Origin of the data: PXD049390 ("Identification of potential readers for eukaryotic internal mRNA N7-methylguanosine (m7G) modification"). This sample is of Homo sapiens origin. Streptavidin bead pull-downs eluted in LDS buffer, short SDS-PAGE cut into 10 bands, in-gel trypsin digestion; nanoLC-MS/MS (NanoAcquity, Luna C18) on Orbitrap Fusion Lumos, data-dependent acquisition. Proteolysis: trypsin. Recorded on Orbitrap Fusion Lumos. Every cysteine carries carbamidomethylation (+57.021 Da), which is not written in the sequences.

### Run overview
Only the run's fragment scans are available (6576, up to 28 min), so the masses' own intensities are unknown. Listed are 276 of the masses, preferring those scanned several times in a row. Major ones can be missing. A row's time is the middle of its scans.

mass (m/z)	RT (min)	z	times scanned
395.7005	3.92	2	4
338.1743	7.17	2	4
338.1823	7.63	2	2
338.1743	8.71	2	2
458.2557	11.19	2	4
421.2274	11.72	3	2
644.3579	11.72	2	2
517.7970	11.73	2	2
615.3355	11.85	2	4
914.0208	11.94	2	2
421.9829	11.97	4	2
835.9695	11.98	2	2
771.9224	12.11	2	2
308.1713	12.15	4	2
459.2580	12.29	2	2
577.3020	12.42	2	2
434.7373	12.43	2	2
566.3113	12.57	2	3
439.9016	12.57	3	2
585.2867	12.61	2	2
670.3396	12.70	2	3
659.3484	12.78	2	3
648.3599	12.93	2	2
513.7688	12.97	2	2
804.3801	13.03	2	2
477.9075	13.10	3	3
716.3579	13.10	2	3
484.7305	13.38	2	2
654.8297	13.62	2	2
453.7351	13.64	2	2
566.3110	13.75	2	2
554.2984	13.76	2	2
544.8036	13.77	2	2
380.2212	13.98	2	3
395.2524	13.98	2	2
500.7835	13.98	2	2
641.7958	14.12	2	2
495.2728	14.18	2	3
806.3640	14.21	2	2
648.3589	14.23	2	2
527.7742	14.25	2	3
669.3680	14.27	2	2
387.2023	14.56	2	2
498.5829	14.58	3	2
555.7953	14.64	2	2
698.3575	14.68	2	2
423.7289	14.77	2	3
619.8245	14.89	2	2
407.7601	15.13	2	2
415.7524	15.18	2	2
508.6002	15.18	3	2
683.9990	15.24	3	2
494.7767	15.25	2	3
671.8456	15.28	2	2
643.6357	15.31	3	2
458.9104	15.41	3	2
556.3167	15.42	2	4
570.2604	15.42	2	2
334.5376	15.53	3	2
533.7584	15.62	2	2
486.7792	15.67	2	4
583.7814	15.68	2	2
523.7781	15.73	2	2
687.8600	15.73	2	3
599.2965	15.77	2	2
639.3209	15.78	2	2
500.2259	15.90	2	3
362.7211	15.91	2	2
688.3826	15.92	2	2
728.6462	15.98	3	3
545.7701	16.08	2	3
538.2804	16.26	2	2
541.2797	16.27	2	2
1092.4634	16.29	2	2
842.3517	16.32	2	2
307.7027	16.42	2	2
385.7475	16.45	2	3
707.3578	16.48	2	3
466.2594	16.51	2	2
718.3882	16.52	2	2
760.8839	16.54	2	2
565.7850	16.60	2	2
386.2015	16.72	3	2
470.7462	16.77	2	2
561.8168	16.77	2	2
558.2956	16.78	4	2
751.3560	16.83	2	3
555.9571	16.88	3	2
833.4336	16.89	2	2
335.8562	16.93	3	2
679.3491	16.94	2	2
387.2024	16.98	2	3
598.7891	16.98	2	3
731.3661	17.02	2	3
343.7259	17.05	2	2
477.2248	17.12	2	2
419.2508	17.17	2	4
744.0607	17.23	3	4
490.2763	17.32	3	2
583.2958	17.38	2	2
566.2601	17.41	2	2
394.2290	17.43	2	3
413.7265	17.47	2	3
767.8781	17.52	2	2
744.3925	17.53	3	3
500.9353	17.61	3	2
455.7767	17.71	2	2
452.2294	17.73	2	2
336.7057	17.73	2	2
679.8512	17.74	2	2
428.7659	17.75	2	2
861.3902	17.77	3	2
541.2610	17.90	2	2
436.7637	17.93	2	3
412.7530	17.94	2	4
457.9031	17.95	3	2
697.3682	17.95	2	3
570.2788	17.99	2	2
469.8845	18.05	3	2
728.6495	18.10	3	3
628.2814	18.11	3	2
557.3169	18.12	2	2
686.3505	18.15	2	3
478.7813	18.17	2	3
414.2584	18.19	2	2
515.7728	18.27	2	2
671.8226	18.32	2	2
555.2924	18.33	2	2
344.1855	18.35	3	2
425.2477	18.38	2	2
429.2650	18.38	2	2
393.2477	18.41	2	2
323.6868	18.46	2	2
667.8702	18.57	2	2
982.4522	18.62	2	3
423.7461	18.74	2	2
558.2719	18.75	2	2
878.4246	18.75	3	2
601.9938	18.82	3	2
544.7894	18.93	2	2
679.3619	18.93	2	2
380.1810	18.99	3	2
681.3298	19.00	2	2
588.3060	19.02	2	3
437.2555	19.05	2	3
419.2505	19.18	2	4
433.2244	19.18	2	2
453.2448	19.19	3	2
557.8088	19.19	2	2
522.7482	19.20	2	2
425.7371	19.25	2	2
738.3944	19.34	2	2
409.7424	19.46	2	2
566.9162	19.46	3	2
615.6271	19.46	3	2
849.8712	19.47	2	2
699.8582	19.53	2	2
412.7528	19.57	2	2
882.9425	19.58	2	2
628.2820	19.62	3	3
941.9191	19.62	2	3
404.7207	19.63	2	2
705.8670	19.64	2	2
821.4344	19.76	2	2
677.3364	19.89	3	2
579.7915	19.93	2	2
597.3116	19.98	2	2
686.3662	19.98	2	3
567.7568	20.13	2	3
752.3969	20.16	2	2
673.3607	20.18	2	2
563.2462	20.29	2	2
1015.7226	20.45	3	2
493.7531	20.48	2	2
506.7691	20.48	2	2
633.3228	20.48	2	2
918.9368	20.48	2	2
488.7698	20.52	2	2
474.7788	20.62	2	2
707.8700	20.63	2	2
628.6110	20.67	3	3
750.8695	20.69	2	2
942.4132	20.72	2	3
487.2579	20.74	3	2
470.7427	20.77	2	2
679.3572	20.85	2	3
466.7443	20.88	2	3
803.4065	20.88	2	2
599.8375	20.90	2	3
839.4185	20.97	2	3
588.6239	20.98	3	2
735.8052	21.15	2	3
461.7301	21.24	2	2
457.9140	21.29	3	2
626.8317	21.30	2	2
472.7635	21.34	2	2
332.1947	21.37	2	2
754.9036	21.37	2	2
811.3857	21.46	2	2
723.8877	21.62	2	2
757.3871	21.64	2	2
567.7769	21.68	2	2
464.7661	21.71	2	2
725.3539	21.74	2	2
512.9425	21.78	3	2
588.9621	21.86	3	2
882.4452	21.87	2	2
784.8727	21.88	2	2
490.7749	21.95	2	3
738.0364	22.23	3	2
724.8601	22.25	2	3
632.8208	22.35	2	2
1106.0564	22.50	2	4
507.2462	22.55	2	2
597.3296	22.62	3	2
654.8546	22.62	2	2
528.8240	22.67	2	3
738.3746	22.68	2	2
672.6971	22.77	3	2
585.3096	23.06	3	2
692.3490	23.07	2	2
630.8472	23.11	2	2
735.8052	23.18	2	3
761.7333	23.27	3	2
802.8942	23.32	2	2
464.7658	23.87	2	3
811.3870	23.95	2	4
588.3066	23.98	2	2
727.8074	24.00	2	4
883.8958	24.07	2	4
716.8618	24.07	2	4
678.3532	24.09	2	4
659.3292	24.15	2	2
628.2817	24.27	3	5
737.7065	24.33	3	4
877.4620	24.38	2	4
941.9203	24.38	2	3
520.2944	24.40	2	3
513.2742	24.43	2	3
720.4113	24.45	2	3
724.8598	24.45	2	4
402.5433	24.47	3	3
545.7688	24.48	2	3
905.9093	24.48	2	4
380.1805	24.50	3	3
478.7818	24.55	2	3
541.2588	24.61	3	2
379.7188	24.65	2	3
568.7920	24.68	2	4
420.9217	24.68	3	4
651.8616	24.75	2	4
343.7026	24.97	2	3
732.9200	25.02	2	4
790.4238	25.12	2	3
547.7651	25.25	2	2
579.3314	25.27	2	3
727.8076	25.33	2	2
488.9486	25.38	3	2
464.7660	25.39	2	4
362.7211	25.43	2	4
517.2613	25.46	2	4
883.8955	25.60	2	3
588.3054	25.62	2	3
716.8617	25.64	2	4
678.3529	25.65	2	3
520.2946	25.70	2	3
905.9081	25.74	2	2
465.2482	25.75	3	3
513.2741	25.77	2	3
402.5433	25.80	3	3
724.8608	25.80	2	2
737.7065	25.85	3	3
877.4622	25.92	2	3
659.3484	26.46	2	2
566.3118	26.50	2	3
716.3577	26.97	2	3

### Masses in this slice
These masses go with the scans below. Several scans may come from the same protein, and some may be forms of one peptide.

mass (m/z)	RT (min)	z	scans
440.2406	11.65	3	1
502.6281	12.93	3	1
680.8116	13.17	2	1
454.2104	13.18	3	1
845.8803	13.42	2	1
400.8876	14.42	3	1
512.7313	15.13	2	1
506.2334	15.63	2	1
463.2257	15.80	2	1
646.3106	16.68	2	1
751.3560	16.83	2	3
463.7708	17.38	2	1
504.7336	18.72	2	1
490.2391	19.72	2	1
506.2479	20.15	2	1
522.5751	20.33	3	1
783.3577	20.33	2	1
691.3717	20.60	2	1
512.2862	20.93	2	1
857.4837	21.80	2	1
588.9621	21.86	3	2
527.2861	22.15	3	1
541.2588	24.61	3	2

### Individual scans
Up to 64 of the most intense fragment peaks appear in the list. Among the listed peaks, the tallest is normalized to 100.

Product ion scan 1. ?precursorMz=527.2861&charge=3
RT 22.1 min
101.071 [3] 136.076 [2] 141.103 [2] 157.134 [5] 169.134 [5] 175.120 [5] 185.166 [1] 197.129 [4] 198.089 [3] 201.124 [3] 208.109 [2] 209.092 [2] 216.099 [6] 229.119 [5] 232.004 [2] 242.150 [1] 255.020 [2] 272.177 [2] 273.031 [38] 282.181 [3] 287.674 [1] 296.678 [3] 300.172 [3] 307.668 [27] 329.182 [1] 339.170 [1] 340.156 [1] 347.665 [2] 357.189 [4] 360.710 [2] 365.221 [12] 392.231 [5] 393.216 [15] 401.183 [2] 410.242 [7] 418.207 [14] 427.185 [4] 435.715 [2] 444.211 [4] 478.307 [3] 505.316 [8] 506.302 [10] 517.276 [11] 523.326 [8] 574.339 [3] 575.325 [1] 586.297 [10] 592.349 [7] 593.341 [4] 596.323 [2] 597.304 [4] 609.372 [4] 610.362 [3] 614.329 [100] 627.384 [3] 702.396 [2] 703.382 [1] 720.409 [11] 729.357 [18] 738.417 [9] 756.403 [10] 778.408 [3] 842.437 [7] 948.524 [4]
Peak labels: 175.120 is y1; 418.207 is y3; 517.276 is y4; 614.329 is y5; 307.668 is y5^2; 729.357 is y6; 842.437 is y7; 410.242 is b4; 523.326 is b5; 610.362 is b6; 738.417 is b7; 401.183 is y3-NH3; 596.323 is y5-H2O; 597.304 is y5-NH3; 208.109 is b2-H2O; 209.092 is b2-NH3; 392.231 is b4-H2O; 393.216 is b4-NH3; 505.316 is b5-H2O; 506.302 is b5-NH3; 592.349 is b6-H2O; 720.409 is b7-H2O; 948.524 is b9-H2O; 101.071 is a1; 169.134 is int. PV-CO; 197.129 is int. PV; 198.089 is int. SQ-H2O; 201.124 is int. IS; 216.099 is int. SQ; 229.119 is int. LD; 242.150 is int. QL; 282.181 is int. PAI; 329.182 is int. ISQ; 444.211 is int. SQLD
Putative peptide: QPAIISQLDPVNER
P(correct): 0.99

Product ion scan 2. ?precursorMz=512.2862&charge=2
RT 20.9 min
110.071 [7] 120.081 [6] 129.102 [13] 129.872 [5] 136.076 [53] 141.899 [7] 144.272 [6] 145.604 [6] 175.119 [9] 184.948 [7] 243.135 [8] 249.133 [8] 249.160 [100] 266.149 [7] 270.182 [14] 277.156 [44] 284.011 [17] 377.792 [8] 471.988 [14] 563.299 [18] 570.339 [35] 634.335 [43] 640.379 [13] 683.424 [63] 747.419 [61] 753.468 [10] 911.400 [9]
Peak labels: 175.119 is y1; 563.299 is y4; 634.335 is y5; 747.419 is y6; 277.156 is b2; 570.339 is y5-CH4SO; 683.424 is y6-CH4SO; 249.160 is a2; 136.076 is Imm-Y
Putative peptide: YIIAQLM(+15.99)R
P(correct): 0.98

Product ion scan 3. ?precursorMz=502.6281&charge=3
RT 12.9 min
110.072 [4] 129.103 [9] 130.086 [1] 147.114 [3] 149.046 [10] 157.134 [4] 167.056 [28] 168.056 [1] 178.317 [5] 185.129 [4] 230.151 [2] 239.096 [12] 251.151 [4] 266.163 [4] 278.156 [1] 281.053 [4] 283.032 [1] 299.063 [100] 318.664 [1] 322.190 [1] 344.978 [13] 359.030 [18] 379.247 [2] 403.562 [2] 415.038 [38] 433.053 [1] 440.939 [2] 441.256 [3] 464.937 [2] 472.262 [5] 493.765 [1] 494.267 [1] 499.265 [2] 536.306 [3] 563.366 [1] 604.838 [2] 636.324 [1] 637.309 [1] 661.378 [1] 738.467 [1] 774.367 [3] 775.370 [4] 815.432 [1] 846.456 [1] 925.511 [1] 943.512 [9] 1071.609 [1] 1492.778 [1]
Peak labels: 147.114 is y1; 499.265 is y4; 636.324 is y5; 318.664 is y5^2; 846.456 is y7; 943.512 is y8; 472.262 is y8^2; 1071.609 is y9; 536.306 is y9^2; 604.838 is y10^2; 403.562 is y10^3; 661.378 is y11^2; 441.256 is y11^3; 464.937 is y12^3; 185.129 is b2; 563.366 is b5; 379.247 is b7^2; 129.103 is y1-H2O; 130.086 is y1-NH3; 925.511 is y8-H2O; 157.134 is a2; 110.072 is Imm-H
Putative peptide: LALHKPPLHHQSK
P(correct): 0.90

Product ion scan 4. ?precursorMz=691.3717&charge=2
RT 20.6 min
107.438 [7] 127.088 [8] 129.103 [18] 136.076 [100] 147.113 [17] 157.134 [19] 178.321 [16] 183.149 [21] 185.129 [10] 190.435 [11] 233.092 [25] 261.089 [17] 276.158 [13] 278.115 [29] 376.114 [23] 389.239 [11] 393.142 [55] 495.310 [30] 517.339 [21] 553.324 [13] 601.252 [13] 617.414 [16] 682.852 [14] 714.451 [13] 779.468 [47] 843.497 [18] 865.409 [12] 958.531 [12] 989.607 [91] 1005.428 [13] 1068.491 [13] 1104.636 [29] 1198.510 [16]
Peak labels: 147.113 is y1; 276.158 is y2; 389.239 is y3; 517.339 is y4; 779.468 is y6; 989.607 is y8; 495.310 is y8^2; 1104.636 is y9; 278.115 is b2; 393.142 is b3; 865.409 is b7; 129.103 is y1-H2O; 261.089 is b2-NH3; 376.114 is b3-NH3; 682.852 is precursor-NH3^2; 136.076 is Imm-Y
Putative peptide: YNDPIYVKLEK
P(correct): 0.99

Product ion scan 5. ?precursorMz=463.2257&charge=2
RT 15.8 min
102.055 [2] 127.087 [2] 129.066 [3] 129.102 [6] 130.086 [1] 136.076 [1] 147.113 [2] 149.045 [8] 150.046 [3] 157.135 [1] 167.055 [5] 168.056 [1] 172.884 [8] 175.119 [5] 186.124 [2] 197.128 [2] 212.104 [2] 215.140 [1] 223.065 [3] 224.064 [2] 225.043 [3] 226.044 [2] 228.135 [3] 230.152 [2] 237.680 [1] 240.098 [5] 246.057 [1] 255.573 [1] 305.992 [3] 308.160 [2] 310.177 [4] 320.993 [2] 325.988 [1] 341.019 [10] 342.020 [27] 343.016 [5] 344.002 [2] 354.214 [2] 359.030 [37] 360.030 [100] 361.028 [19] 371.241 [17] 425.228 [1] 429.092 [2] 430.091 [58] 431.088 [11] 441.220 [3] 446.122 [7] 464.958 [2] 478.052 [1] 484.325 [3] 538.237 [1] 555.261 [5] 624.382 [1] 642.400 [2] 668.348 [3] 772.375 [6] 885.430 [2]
Peak labels: 147.113 is y1; 310.177 is y2; 441.220 is y3; 555.261 is y4; 668.348 is y5; 129.102 is y1-H2O; 130.086 is y1-NH3; 538.237 is y4-NH3; 240.098 is b2-H2O; 102.055 is a1; 136.076 is Imm-Y
Putative peptide: EQINMYK
P(correct): 0.90

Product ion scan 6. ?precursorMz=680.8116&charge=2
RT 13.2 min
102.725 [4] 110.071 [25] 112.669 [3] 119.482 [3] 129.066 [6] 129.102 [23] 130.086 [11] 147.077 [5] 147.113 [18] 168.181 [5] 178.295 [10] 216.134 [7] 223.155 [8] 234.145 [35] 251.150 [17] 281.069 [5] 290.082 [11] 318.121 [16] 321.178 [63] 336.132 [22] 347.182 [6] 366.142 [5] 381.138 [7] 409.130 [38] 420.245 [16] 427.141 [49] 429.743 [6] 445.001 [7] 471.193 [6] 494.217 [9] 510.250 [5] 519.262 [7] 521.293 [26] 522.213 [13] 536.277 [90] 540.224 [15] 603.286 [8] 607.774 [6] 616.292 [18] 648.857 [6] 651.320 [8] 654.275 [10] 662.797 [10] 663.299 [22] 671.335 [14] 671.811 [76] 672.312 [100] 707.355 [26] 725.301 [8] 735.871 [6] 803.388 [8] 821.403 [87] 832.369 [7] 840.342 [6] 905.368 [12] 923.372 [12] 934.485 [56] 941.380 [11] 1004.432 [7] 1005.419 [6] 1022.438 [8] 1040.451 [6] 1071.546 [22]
Peak labels: 147.113 is y1; 234.145 is y2; 321.178 is y3; 420.245 is y4; 521.293 is y5; 707.355 is y7; 821.403 is y8; 934.485 is y9; 1071.546 is y10; 536.277 is y10^2; 616.292 is y11^2; 290.082 is b2; 427.141 is b3; 540.224 is b4; 654.275 is b5; 725.301 is b6; 941.380 is b8; 471.193 is b8^2; 1040.451 is b9; 129.102 is y1-H2O; 130.086 is y1-NH3; 216.134 is y2-H2O; 803.388 is y8-H2O; 607.774 is y11-NH3^2; 409.130 is b3-H2O; 522.213 is b4-H2O; 923.372 is b8-H2O; 1022.438 is b9-H2O; 671.811 is precursor-H2O^2; 223.155 is int. HL-CO; 251.150 is int. HL; 110.071 is Imm-H; 672.312 is precursor-H2O^2+i
Putative peptide: ECHLNADTVSSK
P(correct): 0.99

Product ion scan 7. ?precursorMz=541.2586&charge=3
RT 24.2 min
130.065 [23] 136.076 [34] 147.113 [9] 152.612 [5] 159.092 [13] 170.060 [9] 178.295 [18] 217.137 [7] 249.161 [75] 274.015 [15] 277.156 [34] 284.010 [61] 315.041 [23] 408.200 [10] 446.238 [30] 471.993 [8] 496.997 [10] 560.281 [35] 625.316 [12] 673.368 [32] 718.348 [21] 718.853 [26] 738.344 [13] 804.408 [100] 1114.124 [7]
Peak labels: nothing assigned
Putative peptide: unknown

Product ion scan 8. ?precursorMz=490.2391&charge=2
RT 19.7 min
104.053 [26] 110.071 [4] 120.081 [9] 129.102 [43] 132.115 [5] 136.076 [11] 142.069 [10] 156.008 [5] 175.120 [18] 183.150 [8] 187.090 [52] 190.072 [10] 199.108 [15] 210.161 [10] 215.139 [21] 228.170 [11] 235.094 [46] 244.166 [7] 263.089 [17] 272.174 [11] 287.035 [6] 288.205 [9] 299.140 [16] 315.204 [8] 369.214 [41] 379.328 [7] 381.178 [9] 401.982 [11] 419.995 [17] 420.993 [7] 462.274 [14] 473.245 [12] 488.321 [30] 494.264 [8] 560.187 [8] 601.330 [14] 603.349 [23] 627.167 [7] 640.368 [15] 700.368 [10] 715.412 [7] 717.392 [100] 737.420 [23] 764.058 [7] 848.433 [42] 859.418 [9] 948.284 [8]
Peak labels: 175.120 is y1; 288.205 is y2; 488.321 is y4; 603.349 is y5; 717.392 is y6; 848.433 is y7; 263.089 is b2; 700.368 is y6-NH3; 235.094 is a2; 104.053 is Imm-M
Putative peptide: MMNDSILR
P(correct): 0.99

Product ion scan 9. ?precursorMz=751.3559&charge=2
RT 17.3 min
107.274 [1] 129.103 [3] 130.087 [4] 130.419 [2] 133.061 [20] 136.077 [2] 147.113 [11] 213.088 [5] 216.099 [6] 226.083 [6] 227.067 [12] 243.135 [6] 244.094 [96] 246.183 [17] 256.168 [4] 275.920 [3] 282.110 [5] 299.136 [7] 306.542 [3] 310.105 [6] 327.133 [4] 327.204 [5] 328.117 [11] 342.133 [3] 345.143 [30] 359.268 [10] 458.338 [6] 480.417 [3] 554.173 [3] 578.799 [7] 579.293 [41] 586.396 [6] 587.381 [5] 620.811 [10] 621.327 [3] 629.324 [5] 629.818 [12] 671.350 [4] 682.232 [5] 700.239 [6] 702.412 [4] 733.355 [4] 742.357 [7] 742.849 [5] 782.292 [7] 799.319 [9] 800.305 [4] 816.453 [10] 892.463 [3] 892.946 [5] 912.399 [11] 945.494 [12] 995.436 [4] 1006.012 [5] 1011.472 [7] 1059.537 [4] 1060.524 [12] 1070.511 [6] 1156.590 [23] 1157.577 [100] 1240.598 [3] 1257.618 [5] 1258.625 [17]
Peak labels: 147.113 is y1; 246.183 is y2; 359.268 is y3; 458.338 is y4; 587.381 is y5; 702.412 is y6; 816.453 is y7; 945.494 is y8; 1060.524 is y9; 1157.577 is y10; 579.293 is y10^2; 1258.625 is y11; 629.818 is y11^2; 244.094 is b2; 345.143 is b3; 800.305 is b7; 129.103 is y1-H2O; 130.087 is y1-NH3; 620.811 is y11-H2O^2; 226.083 is b2-H2O; 227.067 is b2-NH3; 327.133 is b3-H2O; 328.117 is b3-NH3; 216.099 is a2; 742.357 is precursor-H2O^2; 742.849 is precursor-NH3^2; 213.088 is int. PD; 342.133 is int. PDE
Putative peptide: DQTPDENDQ(+0.98)VIVK
P(correct): 0.90

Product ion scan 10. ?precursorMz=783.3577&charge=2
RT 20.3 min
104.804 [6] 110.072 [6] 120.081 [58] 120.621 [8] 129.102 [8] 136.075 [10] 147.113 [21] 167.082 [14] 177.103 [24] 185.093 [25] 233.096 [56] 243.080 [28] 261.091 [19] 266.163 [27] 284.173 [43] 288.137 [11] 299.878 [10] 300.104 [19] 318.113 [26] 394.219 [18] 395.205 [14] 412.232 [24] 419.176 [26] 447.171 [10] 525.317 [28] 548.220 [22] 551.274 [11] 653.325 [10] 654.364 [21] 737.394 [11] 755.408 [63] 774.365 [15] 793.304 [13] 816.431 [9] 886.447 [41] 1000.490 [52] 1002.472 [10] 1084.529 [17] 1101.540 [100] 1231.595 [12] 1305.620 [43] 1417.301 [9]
Peak labels: 147.113 is y1; 284.173 is y2; 412.232 is y3; 525.317 is y4; 654.364 is y5; 755.408 is y6; 886.447 is y7; 1000.490 is y8; 1101.540 is y9; 551.274 is y9^2; 1305.620 is y11; 653.325 is y11^2; 261.091 is b2; 318.113 is b3; 129.102 is y1-H2O; 266.163 is y2-H2O; 394.219 is y3-H2O; 395.205 is y3-NH3; 737.394 is y6-H2O; 1231.595 is y10-NH3; 243.080 is b2-H2O; 300.104 is b3-H2O; 447.171 is b4-H2O; 548.220 is b5-H2O; 793.304 is b7-H2O; 233.096 is a2; 774.365 is precursor-H2O^2; 110.072 is Imm-H; 120.081 is Imm-F
Putative peptide: EMGFTNMTEIQHK
P(correct): 0.99

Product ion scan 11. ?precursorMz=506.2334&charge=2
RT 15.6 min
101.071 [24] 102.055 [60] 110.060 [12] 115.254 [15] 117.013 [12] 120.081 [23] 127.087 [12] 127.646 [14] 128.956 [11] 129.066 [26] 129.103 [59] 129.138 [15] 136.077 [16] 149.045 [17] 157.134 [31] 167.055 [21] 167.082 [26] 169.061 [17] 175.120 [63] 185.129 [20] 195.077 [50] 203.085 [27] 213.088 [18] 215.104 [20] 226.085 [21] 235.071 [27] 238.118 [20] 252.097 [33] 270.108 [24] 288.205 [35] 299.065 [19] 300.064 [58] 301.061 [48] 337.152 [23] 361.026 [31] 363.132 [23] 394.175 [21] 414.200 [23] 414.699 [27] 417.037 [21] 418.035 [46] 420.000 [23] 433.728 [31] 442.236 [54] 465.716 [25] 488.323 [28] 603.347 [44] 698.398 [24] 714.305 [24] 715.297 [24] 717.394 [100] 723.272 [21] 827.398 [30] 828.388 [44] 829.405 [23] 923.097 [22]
Relative to scan 8, this peptide measures about 31.99 Da heavier. The peaks in common include scan 8's y1, y2, y4, y5 and y6.
Peak labels: 175.120 is y1; 288.205 is y2; 488.323 is y4; 603.347 is y5; 717.394 is y6
Putative peptide: M(+15.99)M(+15.99)NDSILR
P(correct): 0.99

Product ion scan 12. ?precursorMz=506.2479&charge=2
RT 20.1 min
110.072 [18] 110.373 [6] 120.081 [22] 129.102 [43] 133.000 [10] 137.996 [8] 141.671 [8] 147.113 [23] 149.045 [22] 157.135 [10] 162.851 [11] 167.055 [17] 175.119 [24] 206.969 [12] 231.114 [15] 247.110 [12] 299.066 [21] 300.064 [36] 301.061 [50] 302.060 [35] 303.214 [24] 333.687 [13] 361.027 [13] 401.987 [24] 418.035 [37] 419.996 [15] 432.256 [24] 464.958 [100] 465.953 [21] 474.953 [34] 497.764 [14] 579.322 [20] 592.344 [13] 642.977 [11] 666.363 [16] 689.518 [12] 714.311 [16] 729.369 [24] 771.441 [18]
Peak labels: 175.119 is y1; 303.214 is y2; 432.256 is y3; 579.322 is y4; 666.363 is y5; 333.687 is y5^2; 231.114 is a2; 120.081 is Imm-F
Putative peptide: (-17.03)-QFSSFEKR
P(correct): 0.99

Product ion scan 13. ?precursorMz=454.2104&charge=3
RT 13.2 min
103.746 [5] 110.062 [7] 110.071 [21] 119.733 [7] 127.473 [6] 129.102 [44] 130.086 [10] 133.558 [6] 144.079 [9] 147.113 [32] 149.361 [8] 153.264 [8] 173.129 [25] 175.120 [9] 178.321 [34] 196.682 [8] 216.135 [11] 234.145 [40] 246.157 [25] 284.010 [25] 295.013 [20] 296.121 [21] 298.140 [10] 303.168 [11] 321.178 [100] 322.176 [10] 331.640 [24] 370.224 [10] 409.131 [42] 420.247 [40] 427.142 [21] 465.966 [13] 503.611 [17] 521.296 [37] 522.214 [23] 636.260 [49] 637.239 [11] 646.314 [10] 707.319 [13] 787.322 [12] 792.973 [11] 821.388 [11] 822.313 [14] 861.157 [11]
The same neutral mass as scan 6, in a different charge state and at about the same time. Recurring here: that scan's b3, y1, y2, y3, y4, y5 and y8.
Peak labels: 147.113 is y1; 234.145 is y2; 321.178 is y3; 420.247 is y4; 521.296 is y5; 821.388 is y8; 427.142 is b3; 129.102 is y1-H2O; 130.086 is y1-NH3; 216.135 is y2-H2O; 303.168 is y3-H2O; 409.131 is b3-H2O; 522.214 is b4-H2O; 636.260 is b5-H2O; 637.239 is b5-NH3; 822.313 is b7-H2O; 110.071 is Imm-H
Putative peptide: ECHLNADTVSSK
P(correct): 0.99

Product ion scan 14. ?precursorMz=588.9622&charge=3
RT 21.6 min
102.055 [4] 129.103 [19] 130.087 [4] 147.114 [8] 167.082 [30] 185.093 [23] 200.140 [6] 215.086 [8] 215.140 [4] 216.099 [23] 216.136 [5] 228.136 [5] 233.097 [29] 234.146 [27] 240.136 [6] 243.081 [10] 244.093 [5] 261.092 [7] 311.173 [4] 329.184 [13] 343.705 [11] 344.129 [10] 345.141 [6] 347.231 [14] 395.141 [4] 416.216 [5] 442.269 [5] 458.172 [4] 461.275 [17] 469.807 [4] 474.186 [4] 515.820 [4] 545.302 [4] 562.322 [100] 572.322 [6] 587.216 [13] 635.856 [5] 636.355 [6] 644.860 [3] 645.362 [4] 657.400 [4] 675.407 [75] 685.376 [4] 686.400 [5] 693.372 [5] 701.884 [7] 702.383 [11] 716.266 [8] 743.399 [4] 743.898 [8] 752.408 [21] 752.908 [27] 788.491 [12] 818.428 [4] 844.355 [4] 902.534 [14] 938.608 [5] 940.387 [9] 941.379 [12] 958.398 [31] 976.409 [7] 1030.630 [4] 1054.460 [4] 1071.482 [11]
Peak labels: nothing assigned
Putative peptide: not identified
Some peaks fit a peptide that may have been co-isolated: EMTNEEKNIITNLSK, charge 3, m/z 588.63; its peaks: 147.114 is y1; 234.146 is y2; 261.092 is b2; 347.231 is y3; 461.275 is y4; 562.322 is y5; 675.407 is y6; 788.491 is y7; 902.534 is y8; 976.409 is b8; 1030.630 is y9

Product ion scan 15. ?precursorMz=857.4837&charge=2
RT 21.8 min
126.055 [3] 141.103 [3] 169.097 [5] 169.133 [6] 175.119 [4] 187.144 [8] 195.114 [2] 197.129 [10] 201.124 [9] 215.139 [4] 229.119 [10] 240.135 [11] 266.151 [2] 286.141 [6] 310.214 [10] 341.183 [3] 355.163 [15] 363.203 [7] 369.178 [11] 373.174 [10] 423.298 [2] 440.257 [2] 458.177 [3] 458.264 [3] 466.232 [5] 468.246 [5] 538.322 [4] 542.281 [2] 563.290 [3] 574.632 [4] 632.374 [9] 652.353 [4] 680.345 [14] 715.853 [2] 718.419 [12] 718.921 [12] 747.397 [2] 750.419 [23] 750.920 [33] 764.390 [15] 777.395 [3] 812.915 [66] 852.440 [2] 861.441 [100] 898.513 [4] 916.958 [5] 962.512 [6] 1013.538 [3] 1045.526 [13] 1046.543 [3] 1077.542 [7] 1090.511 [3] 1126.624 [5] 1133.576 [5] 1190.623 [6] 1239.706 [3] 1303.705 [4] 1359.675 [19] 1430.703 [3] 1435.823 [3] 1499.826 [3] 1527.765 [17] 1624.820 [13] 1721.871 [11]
Peak labels: 175.119 is y1; 777.395 is y7; 962.512 is y9; 1077.542 is y10; 1190.623 is y11; 1303.705 is y12; 652.353 is y12^2; 1499.826 is y14; 750.419 is y14^2; 215.139 is b2; 898.513 is y9-CH4SO; 1013.538 is y10-CH4SO; 1126.624 is y11-CH4SO; 1239.706 is y12-CH4SO; 1435.823 is y14-CH4SO; 718.419 is y14-CH4SO^2; 197.129 is b2-H2O; 187.144 is a2; 718.921 is y14-CH4SO^2+i; 750.920 is y14^2+i
Putative peptide: TIPVILDGKDVVAM(+15.99)AR
P(correct): 0.90

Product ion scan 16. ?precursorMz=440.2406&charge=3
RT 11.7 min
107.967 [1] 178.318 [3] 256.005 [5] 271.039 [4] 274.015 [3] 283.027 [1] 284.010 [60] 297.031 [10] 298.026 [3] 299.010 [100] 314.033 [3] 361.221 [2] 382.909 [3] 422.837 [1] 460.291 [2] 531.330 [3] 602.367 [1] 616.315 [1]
Peak labels: 361.221 is y3; 460.291 is y4; 531.330 is y5; 602.367 is y6; 616.315 is b5
Putative peptide: RSEKDTAAVVSR
P(correct): 0.90

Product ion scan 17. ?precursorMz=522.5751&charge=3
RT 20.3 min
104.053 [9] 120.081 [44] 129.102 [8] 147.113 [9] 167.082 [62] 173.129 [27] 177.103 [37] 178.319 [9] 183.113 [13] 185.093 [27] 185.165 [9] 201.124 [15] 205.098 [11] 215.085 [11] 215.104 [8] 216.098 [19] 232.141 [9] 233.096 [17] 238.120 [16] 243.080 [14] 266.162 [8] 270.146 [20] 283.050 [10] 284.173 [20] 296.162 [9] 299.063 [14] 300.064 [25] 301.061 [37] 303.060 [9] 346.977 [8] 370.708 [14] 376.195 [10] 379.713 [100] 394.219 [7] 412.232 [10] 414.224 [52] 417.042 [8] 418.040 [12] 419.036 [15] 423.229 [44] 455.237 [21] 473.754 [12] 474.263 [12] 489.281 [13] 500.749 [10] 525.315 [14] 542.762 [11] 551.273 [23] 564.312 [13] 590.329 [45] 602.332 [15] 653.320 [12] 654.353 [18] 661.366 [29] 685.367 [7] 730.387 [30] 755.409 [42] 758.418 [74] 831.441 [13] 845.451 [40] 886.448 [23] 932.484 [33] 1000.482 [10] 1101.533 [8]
Same neutral mass as scan 10, at another charge and at about the same time. Recurring here: scan 10's y4, y5, y6, y7, y8, y9, y9^2 and y11^2.
Peak labels: 147.113 is y1; 284.173 is y2; 412.232 is y3; 525.315 is y4; 654.353 is y5; 755.409 is y6; 886.448 is y7; 1000.482 is y8; 500.749 is y8^2; 1101.533 is y9; 551.273 is y9^2; 653.320 is y11^2; 129.102 is y1-H2O; 266.162 is y2-H2O; 394.219 is y3-H2O; 542.762 is y9-NH3^2; 243.080 is b2-H2O; 233.096 is a2; 104.053 is Imm-M; 120.081 is Imm-F
Putative peptide: EMGFTNMTEIQHK
P(correct): 0.99
Probably co-isolated: LSSPATLNSR, charge 2, m/z 523.29; its peaks: 201.124 is b2; 376.195 is y3; 489.281 is y4; 590.329 is y5; 661.366 is y6; 758.418 is y7; 845.451 is y8; 932.484 is y9

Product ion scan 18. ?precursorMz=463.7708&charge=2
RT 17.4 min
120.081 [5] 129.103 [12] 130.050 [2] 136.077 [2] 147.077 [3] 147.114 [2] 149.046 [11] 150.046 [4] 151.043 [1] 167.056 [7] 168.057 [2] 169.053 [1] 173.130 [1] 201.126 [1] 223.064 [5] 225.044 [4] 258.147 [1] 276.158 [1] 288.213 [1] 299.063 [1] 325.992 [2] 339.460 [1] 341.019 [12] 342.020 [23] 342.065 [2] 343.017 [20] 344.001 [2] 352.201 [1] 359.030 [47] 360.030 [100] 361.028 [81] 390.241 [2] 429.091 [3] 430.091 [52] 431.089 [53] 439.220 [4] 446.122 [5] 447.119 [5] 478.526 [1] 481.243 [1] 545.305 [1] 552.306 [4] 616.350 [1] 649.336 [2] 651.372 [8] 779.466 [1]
Peak labels: 147.114 is y1; 276.158 is y2; 439.220 is y3; 552.306 is y4; 651.372 is y5; 779.466 is y6; 390.241 is y6^2; 129.103 is y1-H2O; 258.147 is y2-H2O; 120.081 is Imm-F; 136.077 is Imm-Y
Putative peptide: FKVLYEK
P(correct): 0.90

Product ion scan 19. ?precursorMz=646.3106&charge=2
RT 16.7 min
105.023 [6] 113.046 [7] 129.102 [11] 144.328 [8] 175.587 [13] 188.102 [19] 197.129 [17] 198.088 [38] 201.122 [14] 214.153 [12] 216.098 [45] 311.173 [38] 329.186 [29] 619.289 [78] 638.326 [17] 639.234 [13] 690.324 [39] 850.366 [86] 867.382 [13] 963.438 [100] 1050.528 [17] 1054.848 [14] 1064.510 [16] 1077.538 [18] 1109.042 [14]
Peak labels: 619.289 is y6; 690.324 is y7; 850.366 is y8; 963.438 is y9; 216.098 is b2; 329.186 is b3; 129.102 is y1-H2O; 198.088 is b2-H2O; 311.173 is b3-H2O; 188.102 is a2
Putative peptide: NTIICAPTGCGK
P(correct): 0.90

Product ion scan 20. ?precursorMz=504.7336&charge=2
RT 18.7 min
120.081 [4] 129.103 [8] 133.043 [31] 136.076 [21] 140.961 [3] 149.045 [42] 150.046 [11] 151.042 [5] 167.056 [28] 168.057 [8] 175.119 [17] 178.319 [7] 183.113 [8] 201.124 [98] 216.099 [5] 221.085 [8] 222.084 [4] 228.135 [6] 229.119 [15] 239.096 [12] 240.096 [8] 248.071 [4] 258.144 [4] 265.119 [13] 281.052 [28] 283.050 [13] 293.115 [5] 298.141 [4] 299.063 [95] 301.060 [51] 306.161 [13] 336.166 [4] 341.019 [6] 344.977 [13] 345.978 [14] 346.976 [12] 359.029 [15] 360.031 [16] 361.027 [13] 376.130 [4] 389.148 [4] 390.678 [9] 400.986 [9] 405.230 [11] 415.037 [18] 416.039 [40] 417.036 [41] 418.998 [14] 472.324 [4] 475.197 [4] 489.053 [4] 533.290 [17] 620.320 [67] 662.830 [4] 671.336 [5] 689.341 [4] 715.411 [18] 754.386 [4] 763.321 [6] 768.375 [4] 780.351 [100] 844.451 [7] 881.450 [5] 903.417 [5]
Peak labels: 175.119 is y1; 306.161 is y2; 405.230 is y3; 533.290 is y4; 620.320 is y5; 780.351 is y6; 390.678 is y6^2; 229.119 is b2; 389.148 is b3; 763.321 is y6-NH3; 201.124 is a2; 376.130 is int. CSQ; 475.197 is int. CSQV; 133.043 is Imm-C(cam)
Putative peptide: DLCSQVMR
P(correct): 0.99

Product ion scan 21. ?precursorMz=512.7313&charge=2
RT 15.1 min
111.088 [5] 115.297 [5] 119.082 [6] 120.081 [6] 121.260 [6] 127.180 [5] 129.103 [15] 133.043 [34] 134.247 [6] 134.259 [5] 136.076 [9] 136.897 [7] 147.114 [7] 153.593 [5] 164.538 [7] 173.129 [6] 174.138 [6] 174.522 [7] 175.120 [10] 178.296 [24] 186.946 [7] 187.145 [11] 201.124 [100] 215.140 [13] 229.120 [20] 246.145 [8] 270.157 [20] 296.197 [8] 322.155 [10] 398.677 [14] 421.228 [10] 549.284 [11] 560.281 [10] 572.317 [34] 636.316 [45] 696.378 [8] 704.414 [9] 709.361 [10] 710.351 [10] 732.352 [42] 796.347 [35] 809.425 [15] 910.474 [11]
Compared with scan 20, this peptide measures about 16.00 Da heavier. The peaks in common include that scan's b2 and y1. Moved by the same mass: scan 20's y2 to 322.155, y3 to 421.228, y4 to 549.284, y5 to 636.316, y6 to 796.347.
Peak labels: 175.120 is y1; 322.155 is y2; 421.228 is y3; 549.284 is y4; 636.316 is y5; 796.347 is y6; 398.677 is y6^2; 229.120 is b2; 572.317 is y5-CH4SO; 732.352 is y6-CH4SO; 201.124 is a2; 133.043 is Imm-C(cam)
Putative peptide: DLCSQVM(+15.99)R
P(correct): 0.99

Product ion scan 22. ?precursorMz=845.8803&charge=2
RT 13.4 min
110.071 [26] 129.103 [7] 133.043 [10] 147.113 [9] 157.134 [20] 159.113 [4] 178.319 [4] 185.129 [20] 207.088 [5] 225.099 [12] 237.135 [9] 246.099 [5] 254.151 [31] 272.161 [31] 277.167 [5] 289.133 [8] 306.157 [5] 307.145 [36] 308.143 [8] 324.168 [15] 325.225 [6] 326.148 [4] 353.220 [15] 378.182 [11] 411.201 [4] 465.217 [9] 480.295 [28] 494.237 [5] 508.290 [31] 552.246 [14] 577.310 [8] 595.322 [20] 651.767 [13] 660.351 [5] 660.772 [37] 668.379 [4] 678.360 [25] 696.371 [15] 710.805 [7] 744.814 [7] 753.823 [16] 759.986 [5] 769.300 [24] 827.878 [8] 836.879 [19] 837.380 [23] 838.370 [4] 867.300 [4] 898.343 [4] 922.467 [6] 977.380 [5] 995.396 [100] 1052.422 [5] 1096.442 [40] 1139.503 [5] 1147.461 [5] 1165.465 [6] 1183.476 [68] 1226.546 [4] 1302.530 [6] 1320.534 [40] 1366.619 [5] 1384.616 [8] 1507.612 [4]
Peak labels: 147.113 is y1; 307.145 is y2; 378.182 is y3; 465.217 is y4; 552.246 is y5; 769.300 is y7; 898.343 is y8; 995.396 is y9; 1096.442 is y10; 1183.476 is y11; 1320.534 is y12; 660.772 is y12^2; 753.823 is y14^2; 185.129 is b2; 272.161 is b3; 508.290 is b5; 595.322 is b6; 696.371 is b7; 922.467 is b9; 1226.546 is b12; 1384.616 is b14; 129.103 is y1-H2O; 289.133 is y2-H2O; 977.380 is y9-H2O; 1165.465 is y11-H2O; 1302.530 is y12-H2O; 651.767 is y12-H2O^2; 744.814 is y14-H2O^2; 254.151 is b3-H2O; 353.220 is b4-H2O; 577.310 is b6-H2O; 678.360 is b7-H2O; 1366.619 is b14-H2O; 157.134 is a2; 480.295 is a5; 668.379 is a7; 836.879 is precursor-H2O^2; 207.088 is int. HS-H2O; 225.099 is int. HS; 237.135 is int. VH; 306.157 is int. SVH-H2O; 324.168 is int. SVH; 326.148 is int. HST; 411.201 is int. SVHS; 110.071 is Imm-H; 133.043 is Imm-C(cam); 837.380 is precursor-H2O^2+i
Putative peptide: AISVHSTPEGCSSACK
P(correct): 0.99

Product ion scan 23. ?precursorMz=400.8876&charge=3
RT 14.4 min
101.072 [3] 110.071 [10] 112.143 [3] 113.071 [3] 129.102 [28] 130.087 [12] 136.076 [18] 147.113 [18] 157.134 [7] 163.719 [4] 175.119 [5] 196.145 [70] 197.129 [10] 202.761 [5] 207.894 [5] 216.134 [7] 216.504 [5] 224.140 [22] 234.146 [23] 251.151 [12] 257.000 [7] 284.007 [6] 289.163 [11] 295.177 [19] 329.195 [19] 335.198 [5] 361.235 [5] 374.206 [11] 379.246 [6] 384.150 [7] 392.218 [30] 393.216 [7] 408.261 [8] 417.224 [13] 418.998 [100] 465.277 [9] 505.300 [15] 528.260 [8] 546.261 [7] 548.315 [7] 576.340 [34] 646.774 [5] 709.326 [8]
Peak labels: 175.119 is y1; 289.163 is y3; 417.224 is y4; 546.261 is y5; 709.326 is y6; 379.246 is b3; 528.260 is y5-H2O; 361.235 is b3-H2O; 101.072 is Imm-Q; 110.071 is Imm-H; 136.076 is Imm-Y
Putative peptide: KLHLYEQGGR
P(correct): 0.90

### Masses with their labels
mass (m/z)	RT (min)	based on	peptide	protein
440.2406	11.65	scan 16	RSEKDTAAVVSR	RAB11FIP1
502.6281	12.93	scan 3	LALHKPPLHHQSK	CPSF1
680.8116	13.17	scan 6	ECHLNADTVSSK	AP2B1
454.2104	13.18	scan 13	ECHLNADTVSSK	AP2B1
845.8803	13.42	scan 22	AISVHSTPEGCSSACK	IGF2BP1
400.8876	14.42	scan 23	KLHLYEQGGR	UBN1
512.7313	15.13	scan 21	DLCSQVM(+15.99)R	DDX54
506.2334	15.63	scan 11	M(+15.99)M(+15.99)NDSILR	RIGI
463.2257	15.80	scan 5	EQINMYK	RIGI
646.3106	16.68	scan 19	NTIICAPTGCGK	RIGI
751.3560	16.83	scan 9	DQTPDENDQ(+0.98)VIVK	IGF2BP1
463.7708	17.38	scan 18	FKVLYEK	CPSF1
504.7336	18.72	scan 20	DLCSQVMR	DDX54
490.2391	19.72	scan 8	MMNDSILR	RIGI
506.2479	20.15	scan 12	(-17.03)-QFSSFEKR	RIGI
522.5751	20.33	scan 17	EMGFTNMTEIQHK	DDX18
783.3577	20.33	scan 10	EMGFTNMTEIQHK	DDX18
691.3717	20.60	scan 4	YNDPIYVKLEK	AP2B1 (or a close relative)
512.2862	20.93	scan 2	YIIAQLM(+15.99)R	RIGI
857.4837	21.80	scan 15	TIPVILDGKDVVAM(+15.99)AR	DDX54
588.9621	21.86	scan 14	not assigned	-
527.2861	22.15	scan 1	QPAIISQLDPVNER	DHX9
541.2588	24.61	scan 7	not assigned	-

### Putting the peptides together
- Scans 2, 5, 8, 11, 12 and 19: 5 peptides of Antiviral innate immune response receptor RIG-I (RIGI, O95786). These scans cover residues 259-270, 473-480, 751-757, 760-767 and 852-859 of its 925 residues.
- Scans 3 and 18: 2 peptides of Cleavage and polyadenylation specificity factor subunit 1 (CPSF1, Q10570). These scans cover residues 682-694 and 1160-1166 of its 1443 residues.
- Scans 4, 6 and 13: 2 peptides of AP-2 complex subunit beta (AP2B1, P63010). These scans cover residues 328-338 and 856-867 of its 937 residues. 1 of the peptides could also come from a close relative.
- Scans 9 and 22: 2 peptides of Insulin-like growth factor 2 mRNA-binding protein 1 (IGF2BP1, Q9NZI8). These scans cover residues 243-258 and 526-538 of its 577 residues.
- Scans 15, 20 and 21: 2 peptides of ATP-dependent RNA helicase DDX54 (DDX54, Q8TDD1). These scans cover residues 126-141 and 584-591 of its 881 residues.